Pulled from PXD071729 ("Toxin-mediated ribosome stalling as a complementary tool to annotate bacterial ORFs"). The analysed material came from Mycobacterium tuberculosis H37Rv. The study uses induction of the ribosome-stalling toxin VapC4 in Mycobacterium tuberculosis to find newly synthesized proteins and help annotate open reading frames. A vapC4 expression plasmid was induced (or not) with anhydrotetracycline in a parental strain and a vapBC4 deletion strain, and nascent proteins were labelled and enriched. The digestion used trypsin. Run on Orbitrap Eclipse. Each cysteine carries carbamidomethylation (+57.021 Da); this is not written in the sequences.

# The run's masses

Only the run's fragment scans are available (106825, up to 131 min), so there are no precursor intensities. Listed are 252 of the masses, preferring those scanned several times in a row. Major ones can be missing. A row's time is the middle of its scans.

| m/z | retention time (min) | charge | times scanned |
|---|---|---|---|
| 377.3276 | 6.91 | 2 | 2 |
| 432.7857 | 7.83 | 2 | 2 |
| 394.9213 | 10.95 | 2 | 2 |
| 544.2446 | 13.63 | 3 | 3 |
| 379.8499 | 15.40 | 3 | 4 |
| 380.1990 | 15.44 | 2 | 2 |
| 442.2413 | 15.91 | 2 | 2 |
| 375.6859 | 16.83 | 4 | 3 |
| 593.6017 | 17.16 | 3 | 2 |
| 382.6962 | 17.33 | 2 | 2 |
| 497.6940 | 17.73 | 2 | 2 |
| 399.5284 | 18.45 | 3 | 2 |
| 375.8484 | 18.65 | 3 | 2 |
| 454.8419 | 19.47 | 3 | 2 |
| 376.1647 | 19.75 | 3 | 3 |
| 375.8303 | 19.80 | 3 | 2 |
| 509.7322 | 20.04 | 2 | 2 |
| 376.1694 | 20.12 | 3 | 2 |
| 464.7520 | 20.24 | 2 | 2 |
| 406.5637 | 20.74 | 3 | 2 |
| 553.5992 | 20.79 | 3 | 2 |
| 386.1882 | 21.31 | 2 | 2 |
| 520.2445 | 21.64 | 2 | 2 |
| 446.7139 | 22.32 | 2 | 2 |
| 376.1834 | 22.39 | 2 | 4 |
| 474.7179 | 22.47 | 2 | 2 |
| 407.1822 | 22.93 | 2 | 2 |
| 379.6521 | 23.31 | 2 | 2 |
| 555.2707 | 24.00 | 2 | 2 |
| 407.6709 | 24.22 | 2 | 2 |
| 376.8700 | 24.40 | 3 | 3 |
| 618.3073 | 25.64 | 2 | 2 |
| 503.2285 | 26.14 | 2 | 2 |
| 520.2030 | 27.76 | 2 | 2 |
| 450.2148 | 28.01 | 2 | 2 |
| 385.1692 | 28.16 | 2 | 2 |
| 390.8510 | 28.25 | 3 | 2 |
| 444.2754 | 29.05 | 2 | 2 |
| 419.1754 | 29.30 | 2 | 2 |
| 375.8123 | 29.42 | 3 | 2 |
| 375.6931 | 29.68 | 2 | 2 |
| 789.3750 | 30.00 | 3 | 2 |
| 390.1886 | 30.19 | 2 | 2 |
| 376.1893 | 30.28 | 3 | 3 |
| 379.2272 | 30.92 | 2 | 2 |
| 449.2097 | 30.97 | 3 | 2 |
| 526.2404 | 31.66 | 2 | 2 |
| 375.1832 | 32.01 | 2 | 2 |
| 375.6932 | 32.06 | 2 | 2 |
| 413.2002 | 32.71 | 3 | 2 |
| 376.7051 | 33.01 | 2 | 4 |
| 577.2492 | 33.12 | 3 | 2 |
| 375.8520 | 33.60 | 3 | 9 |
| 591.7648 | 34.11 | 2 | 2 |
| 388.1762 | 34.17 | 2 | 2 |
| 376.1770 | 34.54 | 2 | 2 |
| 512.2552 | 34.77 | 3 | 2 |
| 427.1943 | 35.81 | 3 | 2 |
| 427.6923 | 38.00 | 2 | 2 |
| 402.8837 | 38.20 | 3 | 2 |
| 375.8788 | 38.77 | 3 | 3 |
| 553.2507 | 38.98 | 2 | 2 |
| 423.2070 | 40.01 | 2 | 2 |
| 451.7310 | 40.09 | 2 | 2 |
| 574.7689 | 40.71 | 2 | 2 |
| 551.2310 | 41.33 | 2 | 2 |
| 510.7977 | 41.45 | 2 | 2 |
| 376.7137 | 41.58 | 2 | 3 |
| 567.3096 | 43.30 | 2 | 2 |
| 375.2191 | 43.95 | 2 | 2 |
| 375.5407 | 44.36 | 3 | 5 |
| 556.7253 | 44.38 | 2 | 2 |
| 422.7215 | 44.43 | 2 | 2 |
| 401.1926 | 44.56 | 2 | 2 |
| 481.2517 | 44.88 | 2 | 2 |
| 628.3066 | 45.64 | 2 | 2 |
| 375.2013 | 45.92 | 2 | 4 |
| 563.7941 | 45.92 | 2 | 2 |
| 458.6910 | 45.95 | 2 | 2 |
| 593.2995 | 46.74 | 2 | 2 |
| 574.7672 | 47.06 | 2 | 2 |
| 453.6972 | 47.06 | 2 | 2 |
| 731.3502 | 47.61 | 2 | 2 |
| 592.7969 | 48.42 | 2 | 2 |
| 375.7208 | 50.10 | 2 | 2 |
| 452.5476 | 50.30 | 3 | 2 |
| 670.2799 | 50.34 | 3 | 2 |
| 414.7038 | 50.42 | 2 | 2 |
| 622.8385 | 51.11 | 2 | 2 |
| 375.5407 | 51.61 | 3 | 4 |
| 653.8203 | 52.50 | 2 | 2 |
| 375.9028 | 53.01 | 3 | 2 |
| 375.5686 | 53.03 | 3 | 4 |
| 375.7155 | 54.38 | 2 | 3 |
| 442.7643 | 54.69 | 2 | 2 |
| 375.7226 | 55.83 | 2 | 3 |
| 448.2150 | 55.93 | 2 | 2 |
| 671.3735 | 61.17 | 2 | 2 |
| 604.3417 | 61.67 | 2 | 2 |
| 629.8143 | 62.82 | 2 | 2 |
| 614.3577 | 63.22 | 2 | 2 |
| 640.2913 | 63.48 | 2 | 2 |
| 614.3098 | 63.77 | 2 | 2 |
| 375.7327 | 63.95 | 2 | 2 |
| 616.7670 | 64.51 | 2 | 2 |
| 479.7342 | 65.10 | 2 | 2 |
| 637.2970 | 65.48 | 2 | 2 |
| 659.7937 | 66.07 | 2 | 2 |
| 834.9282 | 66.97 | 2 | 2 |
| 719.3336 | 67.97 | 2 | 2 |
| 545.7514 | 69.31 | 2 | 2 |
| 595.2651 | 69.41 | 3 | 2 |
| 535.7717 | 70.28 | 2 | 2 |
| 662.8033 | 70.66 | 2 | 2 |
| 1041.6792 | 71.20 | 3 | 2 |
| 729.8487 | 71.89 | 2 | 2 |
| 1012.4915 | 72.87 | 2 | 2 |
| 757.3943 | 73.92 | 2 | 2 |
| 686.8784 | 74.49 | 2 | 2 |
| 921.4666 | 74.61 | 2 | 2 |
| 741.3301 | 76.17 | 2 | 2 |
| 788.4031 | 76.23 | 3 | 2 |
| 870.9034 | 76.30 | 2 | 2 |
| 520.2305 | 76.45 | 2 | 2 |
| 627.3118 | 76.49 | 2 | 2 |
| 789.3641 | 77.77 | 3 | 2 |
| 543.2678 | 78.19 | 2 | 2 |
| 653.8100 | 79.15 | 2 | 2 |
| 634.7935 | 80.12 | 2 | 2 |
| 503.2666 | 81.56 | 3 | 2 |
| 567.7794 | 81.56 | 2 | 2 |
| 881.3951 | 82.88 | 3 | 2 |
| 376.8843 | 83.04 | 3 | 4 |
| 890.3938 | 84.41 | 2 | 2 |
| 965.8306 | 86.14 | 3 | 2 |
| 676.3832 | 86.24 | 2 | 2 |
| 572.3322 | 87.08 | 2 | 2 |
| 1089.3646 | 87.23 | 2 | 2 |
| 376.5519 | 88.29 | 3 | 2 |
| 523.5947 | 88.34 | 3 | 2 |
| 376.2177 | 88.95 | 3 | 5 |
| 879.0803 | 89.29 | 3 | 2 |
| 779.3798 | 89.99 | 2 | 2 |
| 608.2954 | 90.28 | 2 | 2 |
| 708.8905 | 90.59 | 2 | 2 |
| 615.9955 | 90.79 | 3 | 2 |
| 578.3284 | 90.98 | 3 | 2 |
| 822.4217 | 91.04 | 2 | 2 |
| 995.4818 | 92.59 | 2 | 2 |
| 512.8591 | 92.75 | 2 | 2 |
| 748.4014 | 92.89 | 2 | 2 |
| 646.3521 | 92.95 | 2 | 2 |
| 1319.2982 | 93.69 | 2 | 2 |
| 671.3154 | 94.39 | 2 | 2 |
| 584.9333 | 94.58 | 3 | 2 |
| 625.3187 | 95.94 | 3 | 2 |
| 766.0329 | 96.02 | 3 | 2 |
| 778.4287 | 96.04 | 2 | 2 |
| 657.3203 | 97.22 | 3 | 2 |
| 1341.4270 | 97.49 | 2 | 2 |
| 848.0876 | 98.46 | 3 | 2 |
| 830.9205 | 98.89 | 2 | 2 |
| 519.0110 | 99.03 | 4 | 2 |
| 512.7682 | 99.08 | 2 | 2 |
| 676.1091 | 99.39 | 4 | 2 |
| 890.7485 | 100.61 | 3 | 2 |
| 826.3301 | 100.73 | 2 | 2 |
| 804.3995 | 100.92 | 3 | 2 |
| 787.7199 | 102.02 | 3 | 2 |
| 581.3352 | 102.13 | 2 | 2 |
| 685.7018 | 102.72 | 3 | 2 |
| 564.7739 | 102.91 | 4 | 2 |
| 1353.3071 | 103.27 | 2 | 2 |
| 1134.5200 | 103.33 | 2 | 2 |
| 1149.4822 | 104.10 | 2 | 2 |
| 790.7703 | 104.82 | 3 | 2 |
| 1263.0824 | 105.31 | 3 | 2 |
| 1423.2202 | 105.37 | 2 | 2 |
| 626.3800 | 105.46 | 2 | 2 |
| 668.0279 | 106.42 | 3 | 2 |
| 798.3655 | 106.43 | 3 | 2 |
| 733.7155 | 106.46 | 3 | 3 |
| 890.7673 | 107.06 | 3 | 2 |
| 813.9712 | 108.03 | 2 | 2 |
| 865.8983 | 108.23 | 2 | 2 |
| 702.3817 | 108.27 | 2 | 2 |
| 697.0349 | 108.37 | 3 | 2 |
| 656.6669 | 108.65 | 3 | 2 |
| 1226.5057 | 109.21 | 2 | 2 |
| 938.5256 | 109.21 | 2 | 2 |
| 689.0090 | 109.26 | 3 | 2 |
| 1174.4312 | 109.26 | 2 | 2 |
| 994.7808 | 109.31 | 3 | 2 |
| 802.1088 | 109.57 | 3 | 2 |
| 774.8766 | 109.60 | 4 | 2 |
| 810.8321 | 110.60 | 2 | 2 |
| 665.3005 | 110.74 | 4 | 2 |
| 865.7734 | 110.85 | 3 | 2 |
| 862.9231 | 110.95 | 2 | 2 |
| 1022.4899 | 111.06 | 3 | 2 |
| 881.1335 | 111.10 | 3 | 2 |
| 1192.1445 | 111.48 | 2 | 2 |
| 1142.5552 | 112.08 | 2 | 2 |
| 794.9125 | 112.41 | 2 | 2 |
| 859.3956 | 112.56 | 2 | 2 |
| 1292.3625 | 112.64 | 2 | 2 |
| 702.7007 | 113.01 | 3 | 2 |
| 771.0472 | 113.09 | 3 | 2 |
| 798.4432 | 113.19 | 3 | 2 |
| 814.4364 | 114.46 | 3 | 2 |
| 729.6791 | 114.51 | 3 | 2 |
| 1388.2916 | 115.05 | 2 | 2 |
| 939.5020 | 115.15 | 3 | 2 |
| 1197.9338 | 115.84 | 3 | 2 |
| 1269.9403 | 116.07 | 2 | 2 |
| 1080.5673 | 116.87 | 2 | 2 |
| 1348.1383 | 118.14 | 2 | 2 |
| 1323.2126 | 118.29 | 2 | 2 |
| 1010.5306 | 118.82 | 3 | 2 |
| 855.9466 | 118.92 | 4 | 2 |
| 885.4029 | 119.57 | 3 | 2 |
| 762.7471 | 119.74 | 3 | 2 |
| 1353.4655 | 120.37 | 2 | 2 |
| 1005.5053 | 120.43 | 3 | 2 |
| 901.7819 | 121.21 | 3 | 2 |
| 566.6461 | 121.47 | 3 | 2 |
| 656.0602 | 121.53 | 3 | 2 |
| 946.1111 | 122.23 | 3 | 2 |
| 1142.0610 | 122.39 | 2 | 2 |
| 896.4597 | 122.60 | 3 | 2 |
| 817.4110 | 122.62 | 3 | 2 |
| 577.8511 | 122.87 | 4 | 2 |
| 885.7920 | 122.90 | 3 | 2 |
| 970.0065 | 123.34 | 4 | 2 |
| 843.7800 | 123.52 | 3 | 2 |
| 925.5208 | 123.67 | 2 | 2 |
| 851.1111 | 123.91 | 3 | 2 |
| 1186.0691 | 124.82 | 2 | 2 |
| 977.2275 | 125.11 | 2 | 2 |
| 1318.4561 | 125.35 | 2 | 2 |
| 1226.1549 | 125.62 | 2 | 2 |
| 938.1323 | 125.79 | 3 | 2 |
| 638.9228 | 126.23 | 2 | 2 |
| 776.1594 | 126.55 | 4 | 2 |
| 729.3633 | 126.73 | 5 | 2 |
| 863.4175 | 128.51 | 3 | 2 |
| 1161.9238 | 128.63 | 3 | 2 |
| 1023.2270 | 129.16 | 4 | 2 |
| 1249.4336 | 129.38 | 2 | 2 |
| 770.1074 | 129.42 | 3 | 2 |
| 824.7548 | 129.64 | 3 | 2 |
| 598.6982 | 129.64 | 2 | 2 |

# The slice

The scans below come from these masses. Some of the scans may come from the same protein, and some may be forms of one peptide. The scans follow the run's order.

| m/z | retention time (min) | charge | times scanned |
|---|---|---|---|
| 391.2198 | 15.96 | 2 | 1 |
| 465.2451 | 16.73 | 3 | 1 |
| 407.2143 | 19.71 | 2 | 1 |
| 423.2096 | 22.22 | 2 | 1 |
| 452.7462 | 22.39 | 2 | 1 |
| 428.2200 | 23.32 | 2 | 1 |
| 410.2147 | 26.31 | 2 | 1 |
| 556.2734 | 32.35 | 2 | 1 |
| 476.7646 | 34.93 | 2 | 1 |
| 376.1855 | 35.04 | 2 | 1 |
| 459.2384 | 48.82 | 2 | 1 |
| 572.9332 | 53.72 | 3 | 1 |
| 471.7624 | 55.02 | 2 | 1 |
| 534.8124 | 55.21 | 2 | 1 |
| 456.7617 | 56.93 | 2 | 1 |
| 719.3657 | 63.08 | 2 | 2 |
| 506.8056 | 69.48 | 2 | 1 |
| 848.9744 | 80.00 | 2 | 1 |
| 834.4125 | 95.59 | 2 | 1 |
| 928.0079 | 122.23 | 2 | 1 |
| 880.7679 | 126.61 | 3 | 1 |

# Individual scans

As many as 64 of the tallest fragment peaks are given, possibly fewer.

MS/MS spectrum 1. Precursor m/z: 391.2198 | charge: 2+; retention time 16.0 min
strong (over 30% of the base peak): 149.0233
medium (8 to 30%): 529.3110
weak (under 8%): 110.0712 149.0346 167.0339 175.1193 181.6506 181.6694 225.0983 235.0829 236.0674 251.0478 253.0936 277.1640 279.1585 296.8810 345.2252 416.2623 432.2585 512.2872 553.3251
Putative peptide: VEHAVAR
Confidence: fairly high, 90%
Peak annotations: 175.1193: y1, 345.2252: y3, 416.2623: y4, 553.3251: y5, 277.1640: y5²⁺, 110.0712: Imm-H

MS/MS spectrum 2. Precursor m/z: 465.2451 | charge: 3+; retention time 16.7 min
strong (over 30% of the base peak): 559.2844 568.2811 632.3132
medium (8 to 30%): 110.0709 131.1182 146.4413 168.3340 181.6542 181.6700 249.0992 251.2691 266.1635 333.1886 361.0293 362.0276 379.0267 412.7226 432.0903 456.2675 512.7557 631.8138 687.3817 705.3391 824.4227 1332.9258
Putative peptide: IQQAEHKPEGTR
Confidence: fairly high, 90%
Peak annotations: 333.1886: y3, 559.2844: y5, 687.3817: y6, 412.7226: y7²⁺, 512.7557: y9²⁺, 568.2811: y10-NH3²⁺, 631.8138: y11-H2O²⁺, 632.3132: y11-NH3²⁺, 266.1635: int HK, 110.0709: Imm-H

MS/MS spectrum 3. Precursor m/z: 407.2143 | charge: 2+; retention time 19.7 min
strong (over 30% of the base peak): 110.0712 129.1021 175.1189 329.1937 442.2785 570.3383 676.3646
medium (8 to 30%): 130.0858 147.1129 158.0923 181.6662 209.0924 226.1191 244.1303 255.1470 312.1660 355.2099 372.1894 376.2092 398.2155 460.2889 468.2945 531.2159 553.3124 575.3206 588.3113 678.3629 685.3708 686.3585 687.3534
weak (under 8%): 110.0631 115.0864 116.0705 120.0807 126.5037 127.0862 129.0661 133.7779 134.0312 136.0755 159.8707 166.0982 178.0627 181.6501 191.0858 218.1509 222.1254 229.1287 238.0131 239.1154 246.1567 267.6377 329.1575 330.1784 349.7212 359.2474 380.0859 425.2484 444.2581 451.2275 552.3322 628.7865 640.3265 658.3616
Putative peptide: HTDLTAR
Confidence: medium, 80%
Peak annotations: 175.1189: y1, 246.1567: y2, 460.2889: y4, 575.3206: y5, 676.3646: y6, 239.1154: b2, 158.0923: y1-NH3, 229.1287: y2-NH3, 329.1937: y3-H2O, 330.1784: y3-NH3, 442.2785: y4-H2O, 658.3616: y6-H2O, 398.2155: parent-H2O²⁺, 110.0712: Imm-H

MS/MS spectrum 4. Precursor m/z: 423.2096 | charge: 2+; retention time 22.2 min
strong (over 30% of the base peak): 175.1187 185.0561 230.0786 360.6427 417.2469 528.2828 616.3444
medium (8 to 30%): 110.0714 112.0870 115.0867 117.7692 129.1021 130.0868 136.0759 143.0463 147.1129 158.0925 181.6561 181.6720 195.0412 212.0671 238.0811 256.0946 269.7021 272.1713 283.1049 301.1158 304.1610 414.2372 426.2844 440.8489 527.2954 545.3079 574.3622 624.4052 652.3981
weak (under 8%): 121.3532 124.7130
Putative peptide: DNAQLER
Confidence: high, 98%
Peak annotations: 175.1187: y1, 304.1610: y2, 417.2469: y3, 545.3079: y4, 616.3444: y5, 230.0786: b2, 301.1158: b3, 158.0925: y1-NH3, 527.2954: y4-H2O, 528.2828: y4-NH3, 212.0671: b2-H2O, 283.1049: b3-H2O, 112.0870: Imm-R-NH3

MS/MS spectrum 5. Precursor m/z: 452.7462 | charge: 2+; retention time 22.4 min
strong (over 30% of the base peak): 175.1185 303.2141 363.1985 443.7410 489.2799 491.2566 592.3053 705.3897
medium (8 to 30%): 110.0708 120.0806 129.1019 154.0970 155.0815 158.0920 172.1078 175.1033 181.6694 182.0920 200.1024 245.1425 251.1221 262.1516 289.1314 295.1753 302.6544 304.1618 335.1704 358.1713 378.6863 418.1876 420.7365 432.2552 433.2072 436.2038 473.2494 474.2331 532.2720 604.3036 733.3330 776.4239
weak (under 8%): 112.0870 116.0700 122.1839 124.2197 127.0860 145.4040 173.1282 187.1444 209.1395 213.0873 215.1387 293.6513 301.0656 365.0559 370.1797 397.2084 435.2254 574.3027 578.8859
Putative peptide: QALTQTSR
Confidence: high, 99%
Peak annotations: 175.1185: y1, 262.1516: y2, 363.1985: y3, 491.2566: y4, 592.3053: y5, 705.3897: y6, 776.4239: y7, 200.1024: b2, 158.0920: y1-NH3, 473.2494: y4-H2O, 474.2331: y4-NH3, 182.0920: b2-H2O, 295.1753: b3-H2O, 397.2084: b4-NH3, 172.1078: a2, 443.7410: parent-H2O²⁺, 187.1444: int LT-CO, 215.1387: int LT, 112.0870: Imm-R-NH3

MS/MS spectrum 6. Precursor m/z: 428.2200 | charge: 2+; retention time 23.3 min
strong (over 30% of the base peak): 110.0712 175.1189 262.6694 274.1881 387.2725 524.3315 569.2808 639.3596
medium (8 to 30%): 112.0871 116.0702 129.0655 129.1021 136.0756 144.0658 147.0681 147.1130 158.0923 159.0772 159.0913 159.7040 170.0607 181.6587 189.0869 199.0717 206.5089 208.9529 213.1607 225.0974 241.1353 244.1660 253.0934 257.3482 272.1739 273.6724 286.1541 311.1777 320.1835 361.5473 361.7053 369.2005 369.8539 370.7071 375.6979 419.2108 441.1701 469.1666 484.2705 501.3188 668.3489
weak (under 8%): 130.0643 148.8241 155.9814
Putative peptide: DTDHIVR
Confidence: high, 99%
Peak annotations: 175.1189: y1, 274.1881: y2, 387.2725: y3, 524.3315: y4, 262.6694: y4²⁺, 639.3596: y5, 320.1835: y5²⁺, 370.7071: y6²⁺, 469.1666: b4, 158.0923: y1-NH3, 311.1777: y5-H2O²⁺, 361.7053: y6-H2O²⁺, 199.0717: b2-H2O, 189.0869: a2, 419.2108: parent-H2O²⁺, 213.1607: int IV, 225.0974: int DH-CO, 253.0934: int DH, 110.0712: Imm-H, 112.0871: Imm-R-NH3

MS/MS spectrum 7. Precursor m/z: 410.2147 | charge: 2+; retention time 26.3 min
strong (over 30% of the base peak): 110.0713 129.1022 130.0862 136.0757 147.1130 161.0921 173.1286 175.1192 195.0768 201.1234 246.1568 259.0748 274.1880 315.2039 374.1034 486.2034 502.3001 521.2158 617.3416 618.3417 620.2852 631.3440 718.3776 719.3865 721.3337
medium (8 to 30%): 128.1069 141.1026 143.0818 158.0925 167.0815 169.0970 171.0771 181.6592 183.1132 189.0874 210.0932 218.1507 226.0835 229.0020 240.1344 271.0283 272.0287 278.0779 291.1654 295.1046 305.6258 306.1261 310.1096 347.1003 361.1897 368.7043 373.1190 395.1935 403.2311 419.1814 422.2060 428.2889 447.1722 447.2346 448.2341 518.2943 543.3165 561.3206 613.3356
Putative peptide: TSEVEVR
Confidence: high, 99%
Peak annotations: 175.1192: y1, 274.1880: y2, 403.2311: y3, 502.3001: y4, 631.3440: y5, 718.3776: y6, 189.0874: b2, 158.0925: y1-NH3, 613.3356: y5-H2O, 171.0771: b2-H2O, 161.0921: a2

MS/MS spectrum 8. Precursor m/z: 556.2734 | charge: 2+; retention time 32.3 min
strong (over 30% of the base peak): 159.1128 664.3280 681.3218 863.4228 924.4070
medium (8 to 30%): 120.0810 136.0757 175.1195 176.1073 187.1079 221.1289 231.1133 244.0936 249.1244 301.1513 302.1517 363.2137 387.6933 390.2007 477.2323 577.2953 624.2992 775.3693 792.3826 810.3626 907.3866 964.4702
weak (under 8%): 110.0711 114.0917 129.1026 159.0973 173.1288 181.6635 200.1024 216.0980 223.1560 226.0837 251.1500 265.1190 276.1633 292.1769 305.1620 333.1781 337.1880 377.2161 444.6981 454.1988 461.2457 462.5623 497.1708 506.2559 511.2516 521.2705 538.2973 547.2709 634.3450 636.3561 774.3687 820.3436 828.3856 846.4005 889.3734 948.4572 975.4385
Putative peptide: FTAQSAETTR
Confidence: high, 99%
Peak annotations: 175.1195: y1, 276.1633: y2, 377.2161: y3, 506.2559: y4, 577.2953: y5, 664.3280: y6, 792.3826: y7, 863.4228: y8, 964.4702: y9, 249.1244: b2, 774.3687: y7-H2O, 775.3693: y7-NH3, 387.6933: y7-H2O²⁺, 846.4005: y8-NH3, 231.1133: b2-H2O, 302.1517: b3-H2O, 221.1289: a2, 547.2709: parent-H2O²⁺, 120.0810: Imm-F
Further peaks fit a co-eluting peptide: SVNEGFSGGEK/2 at m/z 555.76, with 187.1079: b2, 301.1513: b3, 333.1781: y3, 390.2007: y4, 477.2323: y5, 624.2992: y6, 681.3218: y7, 810.3626: y8, 924.4070: y9

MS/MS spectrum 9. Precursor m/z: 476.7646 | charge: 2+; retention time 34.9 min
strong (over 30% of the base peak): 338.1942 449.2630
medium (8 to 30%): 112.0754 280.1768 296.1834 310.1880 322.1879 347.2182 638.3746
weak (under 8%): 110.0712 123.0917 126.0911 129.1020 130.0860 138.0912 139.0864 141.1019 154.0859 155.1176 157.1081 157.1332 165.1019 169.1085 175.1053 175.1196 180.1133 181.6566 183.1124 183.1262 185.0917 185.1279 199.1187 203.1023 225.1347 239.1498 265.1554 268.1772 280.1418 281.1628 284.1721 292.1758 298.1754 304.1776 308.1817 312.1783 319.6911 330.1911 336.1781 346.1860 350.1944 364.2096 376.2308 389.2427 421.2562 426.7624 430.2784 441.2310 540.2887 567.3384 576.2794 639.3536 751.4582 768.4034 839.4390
Putative peptide: IAEVIDHR
Confidence: fairly high, 90%
Peak annotations: 175.1196: y1, 312.1783: y2, 540.2887: y4, 639.3536: y5, 768.4034: y6, 839.4390: y7, 185.1279: b2, 157.1081: y1-H2O, 157.1332: a2, 110.0712: Imm-H
Further peaks fit a co-eluting peptide: TTIAHAIAR/2 at m/z 477.28, with 203.1023: b2, 430.2784: y4, 567.3384: y5, 638.3746: y6, 751.4582: y7

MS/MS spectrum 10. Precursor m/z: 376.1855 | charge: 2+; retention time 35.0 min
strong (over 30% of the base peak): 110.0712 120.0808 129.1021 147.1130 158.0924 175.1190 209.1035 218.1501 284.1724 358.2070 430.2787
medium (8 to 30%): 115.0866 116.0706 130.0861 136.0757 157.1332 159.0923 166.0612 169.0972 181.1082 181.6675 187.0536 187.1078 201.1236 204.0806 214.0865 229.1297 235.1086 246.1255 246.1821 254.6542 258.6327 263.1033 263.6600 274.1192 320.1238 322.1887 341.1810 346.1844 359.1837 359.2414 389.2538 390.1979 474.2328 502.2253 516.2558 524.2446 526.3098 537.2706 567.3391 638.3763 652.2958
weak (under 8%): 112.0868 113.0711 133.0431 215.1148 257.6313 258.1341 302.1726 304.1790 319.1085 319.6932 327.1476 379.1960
Putative peptide: VDFGDAK
Confidence: high, 99%
Peak annotations: 147.1130: y1, 218.1501: y2, 390.1979: y4, 537.2706: y5, 652.2958: y6, 129.1021: y1-H2O, 130.0861: y1-NH3, 201.1236: y2-NH3, 187.1078: a2, 320.1238: int DFG, 120.0808: Imm-F

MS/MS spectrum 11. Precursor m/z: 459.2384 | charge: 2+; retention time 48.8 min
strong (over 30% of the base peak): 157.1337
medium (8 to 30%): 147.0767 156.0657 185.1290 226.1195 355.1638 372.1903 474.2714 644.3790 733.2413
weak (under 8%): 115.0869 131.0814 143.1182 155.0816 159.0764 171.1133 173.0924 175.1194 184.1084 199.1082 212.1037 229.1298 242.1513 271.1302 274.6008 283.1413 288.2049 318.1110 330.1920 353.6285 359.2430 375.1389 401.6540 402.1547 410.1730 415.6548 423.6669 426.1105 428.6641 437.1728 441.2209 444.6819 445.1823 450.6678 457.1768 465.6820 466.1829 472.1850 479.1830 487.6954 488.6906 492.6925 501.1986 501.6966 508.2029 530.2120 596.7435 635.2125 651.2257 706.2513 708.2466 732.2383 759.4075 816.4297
Putative peptide: TGDGIDALR
Confidence: fairly high, 90%
Peak annotations: 175.1194: y1, 288.2049: y2, 359.2430: y3, 474.2714: y4, 644.3790: y6, 759.4075: y7, 816.4297: y8, 159.0764: b2, 229.1298: y4-NH3²⁺, 131.0814: a2

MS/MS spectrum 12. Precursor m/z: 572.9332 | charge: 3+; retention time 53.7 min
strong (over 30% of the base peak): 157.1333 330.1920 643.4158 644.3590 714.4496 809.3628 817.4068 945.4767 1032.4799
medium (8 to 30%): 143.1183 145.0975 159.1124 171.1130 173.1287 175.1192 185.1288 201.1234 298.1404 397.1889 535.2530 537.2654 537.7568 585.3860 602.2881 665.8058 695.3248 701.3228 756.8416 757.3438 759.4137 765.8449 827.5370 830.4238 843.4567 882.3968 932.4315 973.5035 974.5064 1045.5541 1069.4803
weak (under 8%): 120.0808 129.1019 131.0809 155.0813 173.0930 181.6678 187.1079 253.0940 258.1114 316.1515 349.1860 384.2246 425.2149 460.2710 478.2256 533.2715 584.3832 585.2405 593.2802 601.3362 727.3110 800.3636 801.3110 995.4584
Putative peptide: VSEAGGFHDPELESSR
Confidence: high, 99%
Peak annotations: 175.1192: y1, 349.1860: y3, 478.2256: y4, 817.4068: y7, 932.4315: y8, 535.2530: y9²⁺, 665.8058: y12²⁺, 701.3228: y13²⁺, 765.8449: y14²⁺, 809.3628: y15²⁺, 187.1079: b2, 316.1515: b3, 756.8416: y14-H2O²⁺, 298.1404: b3-H2O, 159.1124: a2, 120.0808: Imm-F

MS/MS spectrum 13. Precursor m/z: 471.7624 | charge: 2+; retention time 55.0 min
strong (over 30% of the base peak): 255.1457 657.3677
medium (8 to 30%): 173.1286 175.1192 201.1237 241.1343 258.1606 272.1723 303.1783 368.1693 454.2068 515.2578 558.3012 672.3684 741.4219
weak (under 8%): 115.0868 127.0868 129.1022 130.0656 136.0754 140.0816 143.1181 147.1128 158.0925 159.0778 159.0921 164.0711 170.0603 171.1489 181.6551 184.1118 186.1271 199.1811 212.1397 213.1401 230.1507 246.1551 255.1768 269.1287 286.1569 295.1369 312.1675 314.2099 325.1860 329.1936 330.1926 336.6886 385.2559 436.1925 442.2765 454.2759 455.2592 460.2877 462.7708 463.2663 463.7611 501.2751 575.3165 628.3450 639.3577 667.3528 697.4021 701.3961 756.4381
Putative peptide: WVVGTAPGR
Confidence: high, 99%
Peak annotations: 175.1192: y1, 329.1936: y3, 501.2751: y5, 558.3012: y6, 657.3677: y7, 756.4381: y8, 286.1569: b2, 158.0925: y1-NH3, 312.1675: y3-NH3, 639.3577: y7-H2O, 258.1606: a2, 159.0921: Imm-W

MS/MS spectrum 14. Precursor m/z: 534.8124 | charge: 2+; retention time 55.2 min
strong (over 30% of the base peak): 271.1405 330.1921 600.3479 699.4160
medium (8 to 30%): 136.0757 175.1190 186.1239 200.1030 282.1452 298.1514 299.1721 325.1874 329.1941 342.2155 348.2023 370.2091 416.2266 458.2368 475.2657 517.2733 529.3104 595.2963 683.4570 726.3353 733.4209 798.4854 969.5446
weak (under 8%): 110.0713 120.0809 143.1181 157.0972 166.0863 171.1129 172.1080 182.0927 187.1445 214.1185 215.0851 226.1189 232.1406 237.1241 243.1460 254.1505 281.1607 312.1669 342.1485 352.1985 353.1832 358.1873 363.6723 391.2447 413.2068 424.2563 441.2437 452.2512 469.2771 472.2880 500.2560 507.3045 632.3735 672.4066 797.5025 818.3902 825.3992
Putative peptide: VGNVVALSPGR
Confidence: high, 99%
Peak annotations: 175.1190: y1, 232.1406: y2, 329.1941: y3, 416.2266: y4, 529.3104: y5, 600.3479: y6, 699.4160: y7, 798.4854: y8, 969.5446: y10, 157.0972: b2, 271.1405: b3, 370.2091: b4, 469.2771: b5, 312.1669: y3-NH3, 352.1985: b4-H2O, 353.1832: b4-NH3, 452.2512: b5-NH3, 243.1460: a3, 342.2155: a4, 143.1181: int VA-CO, 171.1129: int VA, 186.1239: int NV-CO, 214.1185: int NV

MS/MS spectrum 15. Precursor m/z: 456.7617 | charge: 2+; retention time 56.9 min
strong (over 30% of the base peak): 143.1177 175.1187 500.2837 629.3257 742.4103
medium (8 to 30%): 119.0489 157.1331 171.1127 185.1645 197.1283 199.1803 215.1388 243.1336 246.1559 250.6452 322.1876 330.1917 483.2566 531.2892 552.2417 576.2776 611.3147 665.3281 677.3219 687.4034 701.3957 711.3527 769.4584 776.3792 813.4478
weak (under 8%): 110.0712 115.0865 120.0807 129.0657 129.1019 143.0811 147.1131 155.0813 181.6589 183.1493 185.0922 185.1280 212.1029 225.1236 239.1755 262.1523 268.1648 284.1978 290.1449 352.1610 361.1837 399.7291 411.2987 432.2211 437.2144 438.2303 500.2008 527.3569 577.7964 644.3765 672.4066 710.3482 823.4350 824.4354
Putative peptide: VAIEPLDR
Confidence: high, 99%
Peak annotations: 175.1187: y1, 290.1449: y2, 500.2837: y4, 250.6452: y4²⁺, 629.3257: y5, 742.4103: y6, 813.4478: y7, 171.1127: b2, 284.1978: b3, 483.2566: y4-NH3, 611.3147: y5-H2O, 143.1177: a2, 157.1331: int AI-CO, 185.1280: int AI, 215.1388: int IE-CO, 225.1236: int IE-H2O, 243.1336: int IE
Further peaks fit a co-eluting peptide: LPGIVAEGR/2 at m/z 456.27, with 268.1648: b3, 361.1837: y3, 432.2211: y4, 531.2892: y5, 644.3765: y6, 701.3957: y7

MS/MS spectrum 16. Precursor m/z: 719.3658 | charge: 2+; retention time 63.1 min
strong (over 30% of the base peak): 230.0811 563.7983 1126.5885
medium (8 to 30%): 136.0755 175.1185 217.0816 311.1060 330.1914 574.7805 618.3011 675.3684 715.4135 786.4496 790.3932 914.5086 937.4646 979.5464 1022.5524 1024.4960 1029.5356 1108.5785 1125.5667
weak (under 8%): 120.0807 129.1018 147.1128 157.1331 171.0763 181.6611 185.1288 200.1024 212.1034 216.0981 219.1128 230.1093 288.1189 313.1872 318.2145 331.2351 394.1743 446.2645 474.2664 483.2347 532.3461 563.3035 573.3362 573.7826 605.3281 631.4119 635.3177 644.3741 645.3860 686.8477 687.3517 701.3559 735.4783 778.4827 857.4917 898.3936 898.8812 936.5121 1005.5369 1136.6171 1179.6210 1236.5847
Putative peptide: IAQTSFDTGADLAK
Confidence: high, 99%
Peak annotations: 147.1128: y1, 331.2351: y3, 446.2645: y4, 675.3684: y7, 790.3932: y8, 937.4646: y9, 1024.4960: y10, 185.1288: b2, 313.1872: b3, 129.1018: y1-H2O, 1236.5847: y12-NH3, 618.3011: y12-H2O²⁺, 157.1331: a2, 120.0807: Imm-F
Further peaks fit a co-eluting peptide: YM[Oxidation]PNGAAAAVGLER/2 at m/z 718.35, with 175.1185: y1, 311.1060: b2, 474.2664: y4, 573.3362: y5, 644.3741: y6, 715.4135: y7, 786.4496: y8, 914.5086: y10

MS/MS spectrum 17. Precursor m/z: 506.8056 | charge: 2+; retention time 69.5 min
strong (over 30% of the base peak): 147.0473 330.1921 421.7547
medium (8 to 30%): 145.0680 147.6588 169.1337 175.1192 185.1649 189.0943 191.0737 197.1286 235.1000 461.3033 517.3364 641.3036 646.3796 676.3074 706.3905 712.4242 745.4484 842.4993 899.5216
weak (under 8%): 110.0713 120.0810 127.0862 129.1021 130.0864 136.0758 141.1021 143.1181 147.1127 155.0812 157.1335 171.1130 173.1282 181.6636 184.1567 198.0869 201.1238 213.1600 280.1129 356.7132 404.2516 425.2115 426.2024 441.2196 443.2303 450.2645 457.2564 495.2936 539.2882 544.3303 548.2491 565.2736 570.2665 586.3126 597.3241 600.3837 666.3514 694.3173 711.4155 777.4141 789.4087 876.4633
Putative peptide: IGPVELSAVK
Confidence: high, 99%
Peak annotations: 147.1127: y1, 404.2516: y4, 517.3364: y5, 646.3796: y6, 745.4484: y7, 842.4993: y8, 421.7547: y8²⁺, 899.5216: y9, 450.2645: y9²⁺, 171.1130: b2, 129.1021: y1-H2O, 130.0864: y1-NH3, 143.1181: a2, 597.3241: int PVELSA

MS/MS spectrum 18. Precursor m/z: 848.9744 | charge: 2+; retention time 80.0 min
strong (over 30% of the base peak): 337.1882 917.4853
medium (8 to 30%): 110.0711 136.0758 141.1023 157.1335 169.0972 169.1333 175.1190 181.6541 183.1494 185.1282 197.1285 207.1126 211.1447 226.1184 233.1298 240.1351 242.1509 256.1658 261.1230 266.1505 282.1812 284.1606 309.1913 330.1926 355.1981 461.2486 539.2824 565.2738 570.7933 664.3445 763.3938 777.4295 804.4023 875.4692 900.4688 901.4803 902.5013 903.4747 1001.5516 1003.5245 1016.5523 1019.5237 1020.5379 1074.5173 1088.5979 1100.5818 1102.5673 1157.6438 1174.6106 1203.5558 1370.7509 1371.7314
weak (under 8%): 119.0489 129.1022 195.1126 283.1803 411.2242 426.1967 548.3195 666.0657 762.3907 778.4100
Putative peptide: ALAAPVSAVPPSYVQAR
Confidence: fairly high, 90%
Peak annotations: 175.1190: y1, 917.4853: y8, 1016.5523: y9, 1174.6106: y11, 1370.7509: y13, 185.1282: b2, 256.1658: b3, 309.1913: b4-H2O, 157.1335: a2, 240.1351: int AAP, 266.1505: int PVS-H2O, 284.1606: int PVS, 355.1981: int APVS, 136.0758: Imm-Y

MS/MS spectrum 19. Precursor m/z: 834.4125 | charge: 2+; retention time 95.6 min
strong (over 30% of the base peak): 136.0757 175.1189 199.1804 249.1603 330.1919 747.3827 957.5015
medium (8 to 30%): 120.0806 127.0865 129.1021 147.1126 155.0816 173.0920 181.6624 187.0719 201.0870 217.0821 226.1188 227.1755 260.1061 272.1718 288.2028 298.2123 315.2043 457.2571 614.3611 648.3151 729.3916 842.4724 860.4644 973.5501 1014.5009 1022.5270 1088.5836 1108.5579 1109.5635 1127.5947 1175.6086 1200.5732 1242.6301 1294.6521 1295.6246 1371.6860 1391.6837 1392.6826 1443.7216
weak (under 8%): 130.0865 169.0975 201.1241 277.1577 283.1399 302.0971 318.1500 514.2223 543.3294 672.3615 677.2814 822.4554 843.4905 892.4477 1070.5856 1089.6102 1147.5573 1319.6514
Putative peptide: IYSESDLLVAECLR
Confidence: fairly high, 90%
Peak annotations: 175.1189: y1, 288.2028: y2, 648.3151: y5, 747.3827: y6, 860.4644: y7, 973.5501: y8, 1088.5836: y9, 1175.6086: y10, 1391.6837: y12, 277.1577: b2, 677.2814: b6-H2O, 249.1603: a2, 136.0757: Imm-Y, 1392.6826: y12 iso1

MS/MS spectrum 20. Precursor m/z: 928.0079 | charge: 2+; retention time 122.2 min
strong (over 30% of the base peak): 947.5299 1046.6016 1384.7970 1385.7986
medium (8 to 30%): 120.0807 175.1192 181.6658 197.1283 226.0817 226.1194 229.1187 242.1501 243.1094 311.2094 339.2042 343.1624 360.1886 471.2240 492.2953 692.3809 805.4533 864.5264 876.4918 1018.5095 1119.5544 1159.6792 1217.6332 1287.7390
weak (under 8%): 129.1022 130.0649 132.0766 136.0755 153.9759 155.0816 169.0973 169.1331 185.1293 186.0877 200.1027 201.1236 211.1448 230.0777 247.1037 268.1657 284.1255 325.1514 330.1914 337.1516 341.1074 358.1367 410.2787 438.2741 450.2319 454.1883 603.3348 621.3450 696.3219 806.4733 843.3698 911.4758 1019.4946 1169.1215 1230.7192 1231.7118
Putative peptide: IDNQPGALVAALAEFGIR
Confidence: high, 99%
Peak annotations: 175.1192: y1, 492.2953: y4, 621.3450: y5, 692.3809: y6, 805.4533: y7, 876.4918: y8, 947.5299: y9, 1046.6016: y10, 1159.6792: y11, 1230.7192: y12, 1287.7390: y13, 1384.7970: y14, 229.1187: b2, 343.1624: b3, 471.2240: b4, 696.3219: b7, 603.3348: y5-H2O, 325.1514: b3-H2O, 454.1883: b4-NH3, 1217.6332: b13-NH3, 201.1236: a2, 155.0816: int PG, 185.1293: int AL, 226.1194: int QP, 230.0777: int DN, 242.1501: int GAL, 243.1094: int NQ, 339.2042: int PGAL, 358.1367: int DNQ, 438.2741: int PGALV, 120.0807: Imm-F, 1231.7118: y12 iso1, 1385.7986: y14 iso1

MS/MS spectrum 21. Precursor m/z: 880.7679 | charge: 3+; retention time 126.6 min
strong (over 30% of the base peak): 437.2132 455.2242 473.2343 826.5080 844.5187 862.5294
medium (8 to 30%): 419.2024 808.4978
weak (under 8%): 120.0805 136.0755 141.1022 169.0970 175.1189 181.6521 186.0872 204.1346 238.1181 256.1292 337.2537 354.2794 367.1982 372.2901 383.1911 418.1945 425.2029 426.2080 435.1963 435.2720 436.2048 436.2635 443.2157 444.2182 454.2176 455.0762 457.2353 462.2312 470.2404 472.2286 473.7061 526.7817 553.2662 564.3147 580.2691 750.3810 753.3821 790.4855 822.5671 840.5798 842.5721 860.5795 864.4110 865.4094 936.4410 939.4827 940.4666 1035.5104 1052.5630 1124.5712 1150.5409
Putative peptide: AQTAAFVESALDATLDVADADELFR isolated at M+1
Confidence: fairly high, 90%
Peak annotations: 175.1189: y1, 435.2720: y3, 564.3147: y4, 750.3810: y6, 865.4094: y7, 936.4410: y8, 1035.5104: y9, 1150.5409: y10, 120.0805: Imm-F

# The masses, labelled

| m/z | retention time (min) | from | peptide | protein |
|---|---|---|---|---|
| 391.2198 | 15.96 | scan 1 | VEHAVAR | Rv3098A |
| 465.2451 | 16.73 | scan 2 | IQQAEHKPEGTR | hflX |
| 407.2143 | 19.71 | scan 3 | HTDLTAR (uncertain) | helY, if the peptide is right |
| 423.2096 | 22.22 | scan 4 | DNAQLER | helY |
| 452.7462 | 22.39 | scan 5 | QALTQTSR | helY |
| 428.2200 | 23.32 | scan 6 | DTDHIVR | papA1 |
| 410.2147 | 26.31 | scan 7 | TSEVEVR | Activator of Hsp90 ATPase homologue 1/2-like C-terminal domain-containing protein (O53479) |
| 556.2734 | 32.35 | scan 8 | FTAQSAETTR | Activator of Hsp90 ATPase homologue 1/2-like C-terminal domain-containing protein (O53479) |
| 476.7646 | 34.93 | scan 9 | IAEVIDHR | helY |
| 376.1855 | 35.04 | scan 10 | VDFGDAK | Rv3098A |
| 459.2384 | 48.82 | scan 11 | TGDGIDALR | hflX |
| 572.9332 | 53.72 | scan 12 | VSEAGGFHDPELESSR | helY |
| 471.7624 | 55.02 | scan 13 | WVVGTAPGR | AAA+ ATPase domain-containing protein (O05305) |
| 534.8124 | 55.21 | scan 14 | VGNVVALSPGR | papA1 |
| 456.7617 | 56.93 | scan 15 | VAIEPLDR | AAA+ ATPase domain-containing protein (O05305) |
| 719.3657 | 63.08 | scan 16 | IAQTSFDTGADLAK | papA1 |
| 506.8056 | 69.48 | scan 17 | IGPVELSAVK | papA1 |
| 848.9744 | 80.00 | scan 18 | ALAAPVSAVPPSYVQAR | papA1 |
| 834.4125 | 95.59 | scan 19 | IYSESDLLVAECLR | helY |
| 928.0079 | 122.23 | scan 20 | IDNQPGALVAALAEFGIR | pheA |
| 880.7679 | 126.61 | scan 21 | AQTAAFVESALDATLDVADADELFR isolated at M+1 | AAA+ ATPase domain-containing protein (O05305) |

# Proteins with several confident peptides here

- Scans 1 and 10: 2 peptides of Putative toxin Rv3098A/RVBD_3098A (Rv3098A, V5QRX7). These scans cover residues 10-16 and 96-102 of its 106 residues.
- Scans 2 and 11: 2 peptides of GTPase HflX (hflX, O33230). These scans cover residues 421-429 and 464-475 of its 495 residues.
- Scans 4, 5, 9, 12 and 19: 5 peptides of Probable helicase HelY (helY, P9WMR1). These scans cover residues 308-315, 644-659, 689-695, 740-753 and 797-804 of its 906 residues. Scan 3 may belong here too.
- Scans 6, 14, 16, 17 and 18: 5 peptides of 2'-acyl-2-O-sulfo-trehalose (hydroxy)phthioceranyltransferase PapA1 (papA1, P9WIK9). These scans cover residues 3-12, 34-50, 106-112, 348-361 and 467-477 of its 511 residues.
- Scans 7 and 8: 2 peptides of Activator of Hsp90 ATPase homologue 1/2-like C-terminal domain-containing protein (Rv2035, O53479). These scans cover residues 101-117 of its 162 residues.
- Scans 13, 15 and 21: 3 peptides of AAA+ ATPase domain-containing protein (Rv1204c, O05305). These scans cover residues 52-60 and 156-188 of its 562 residues.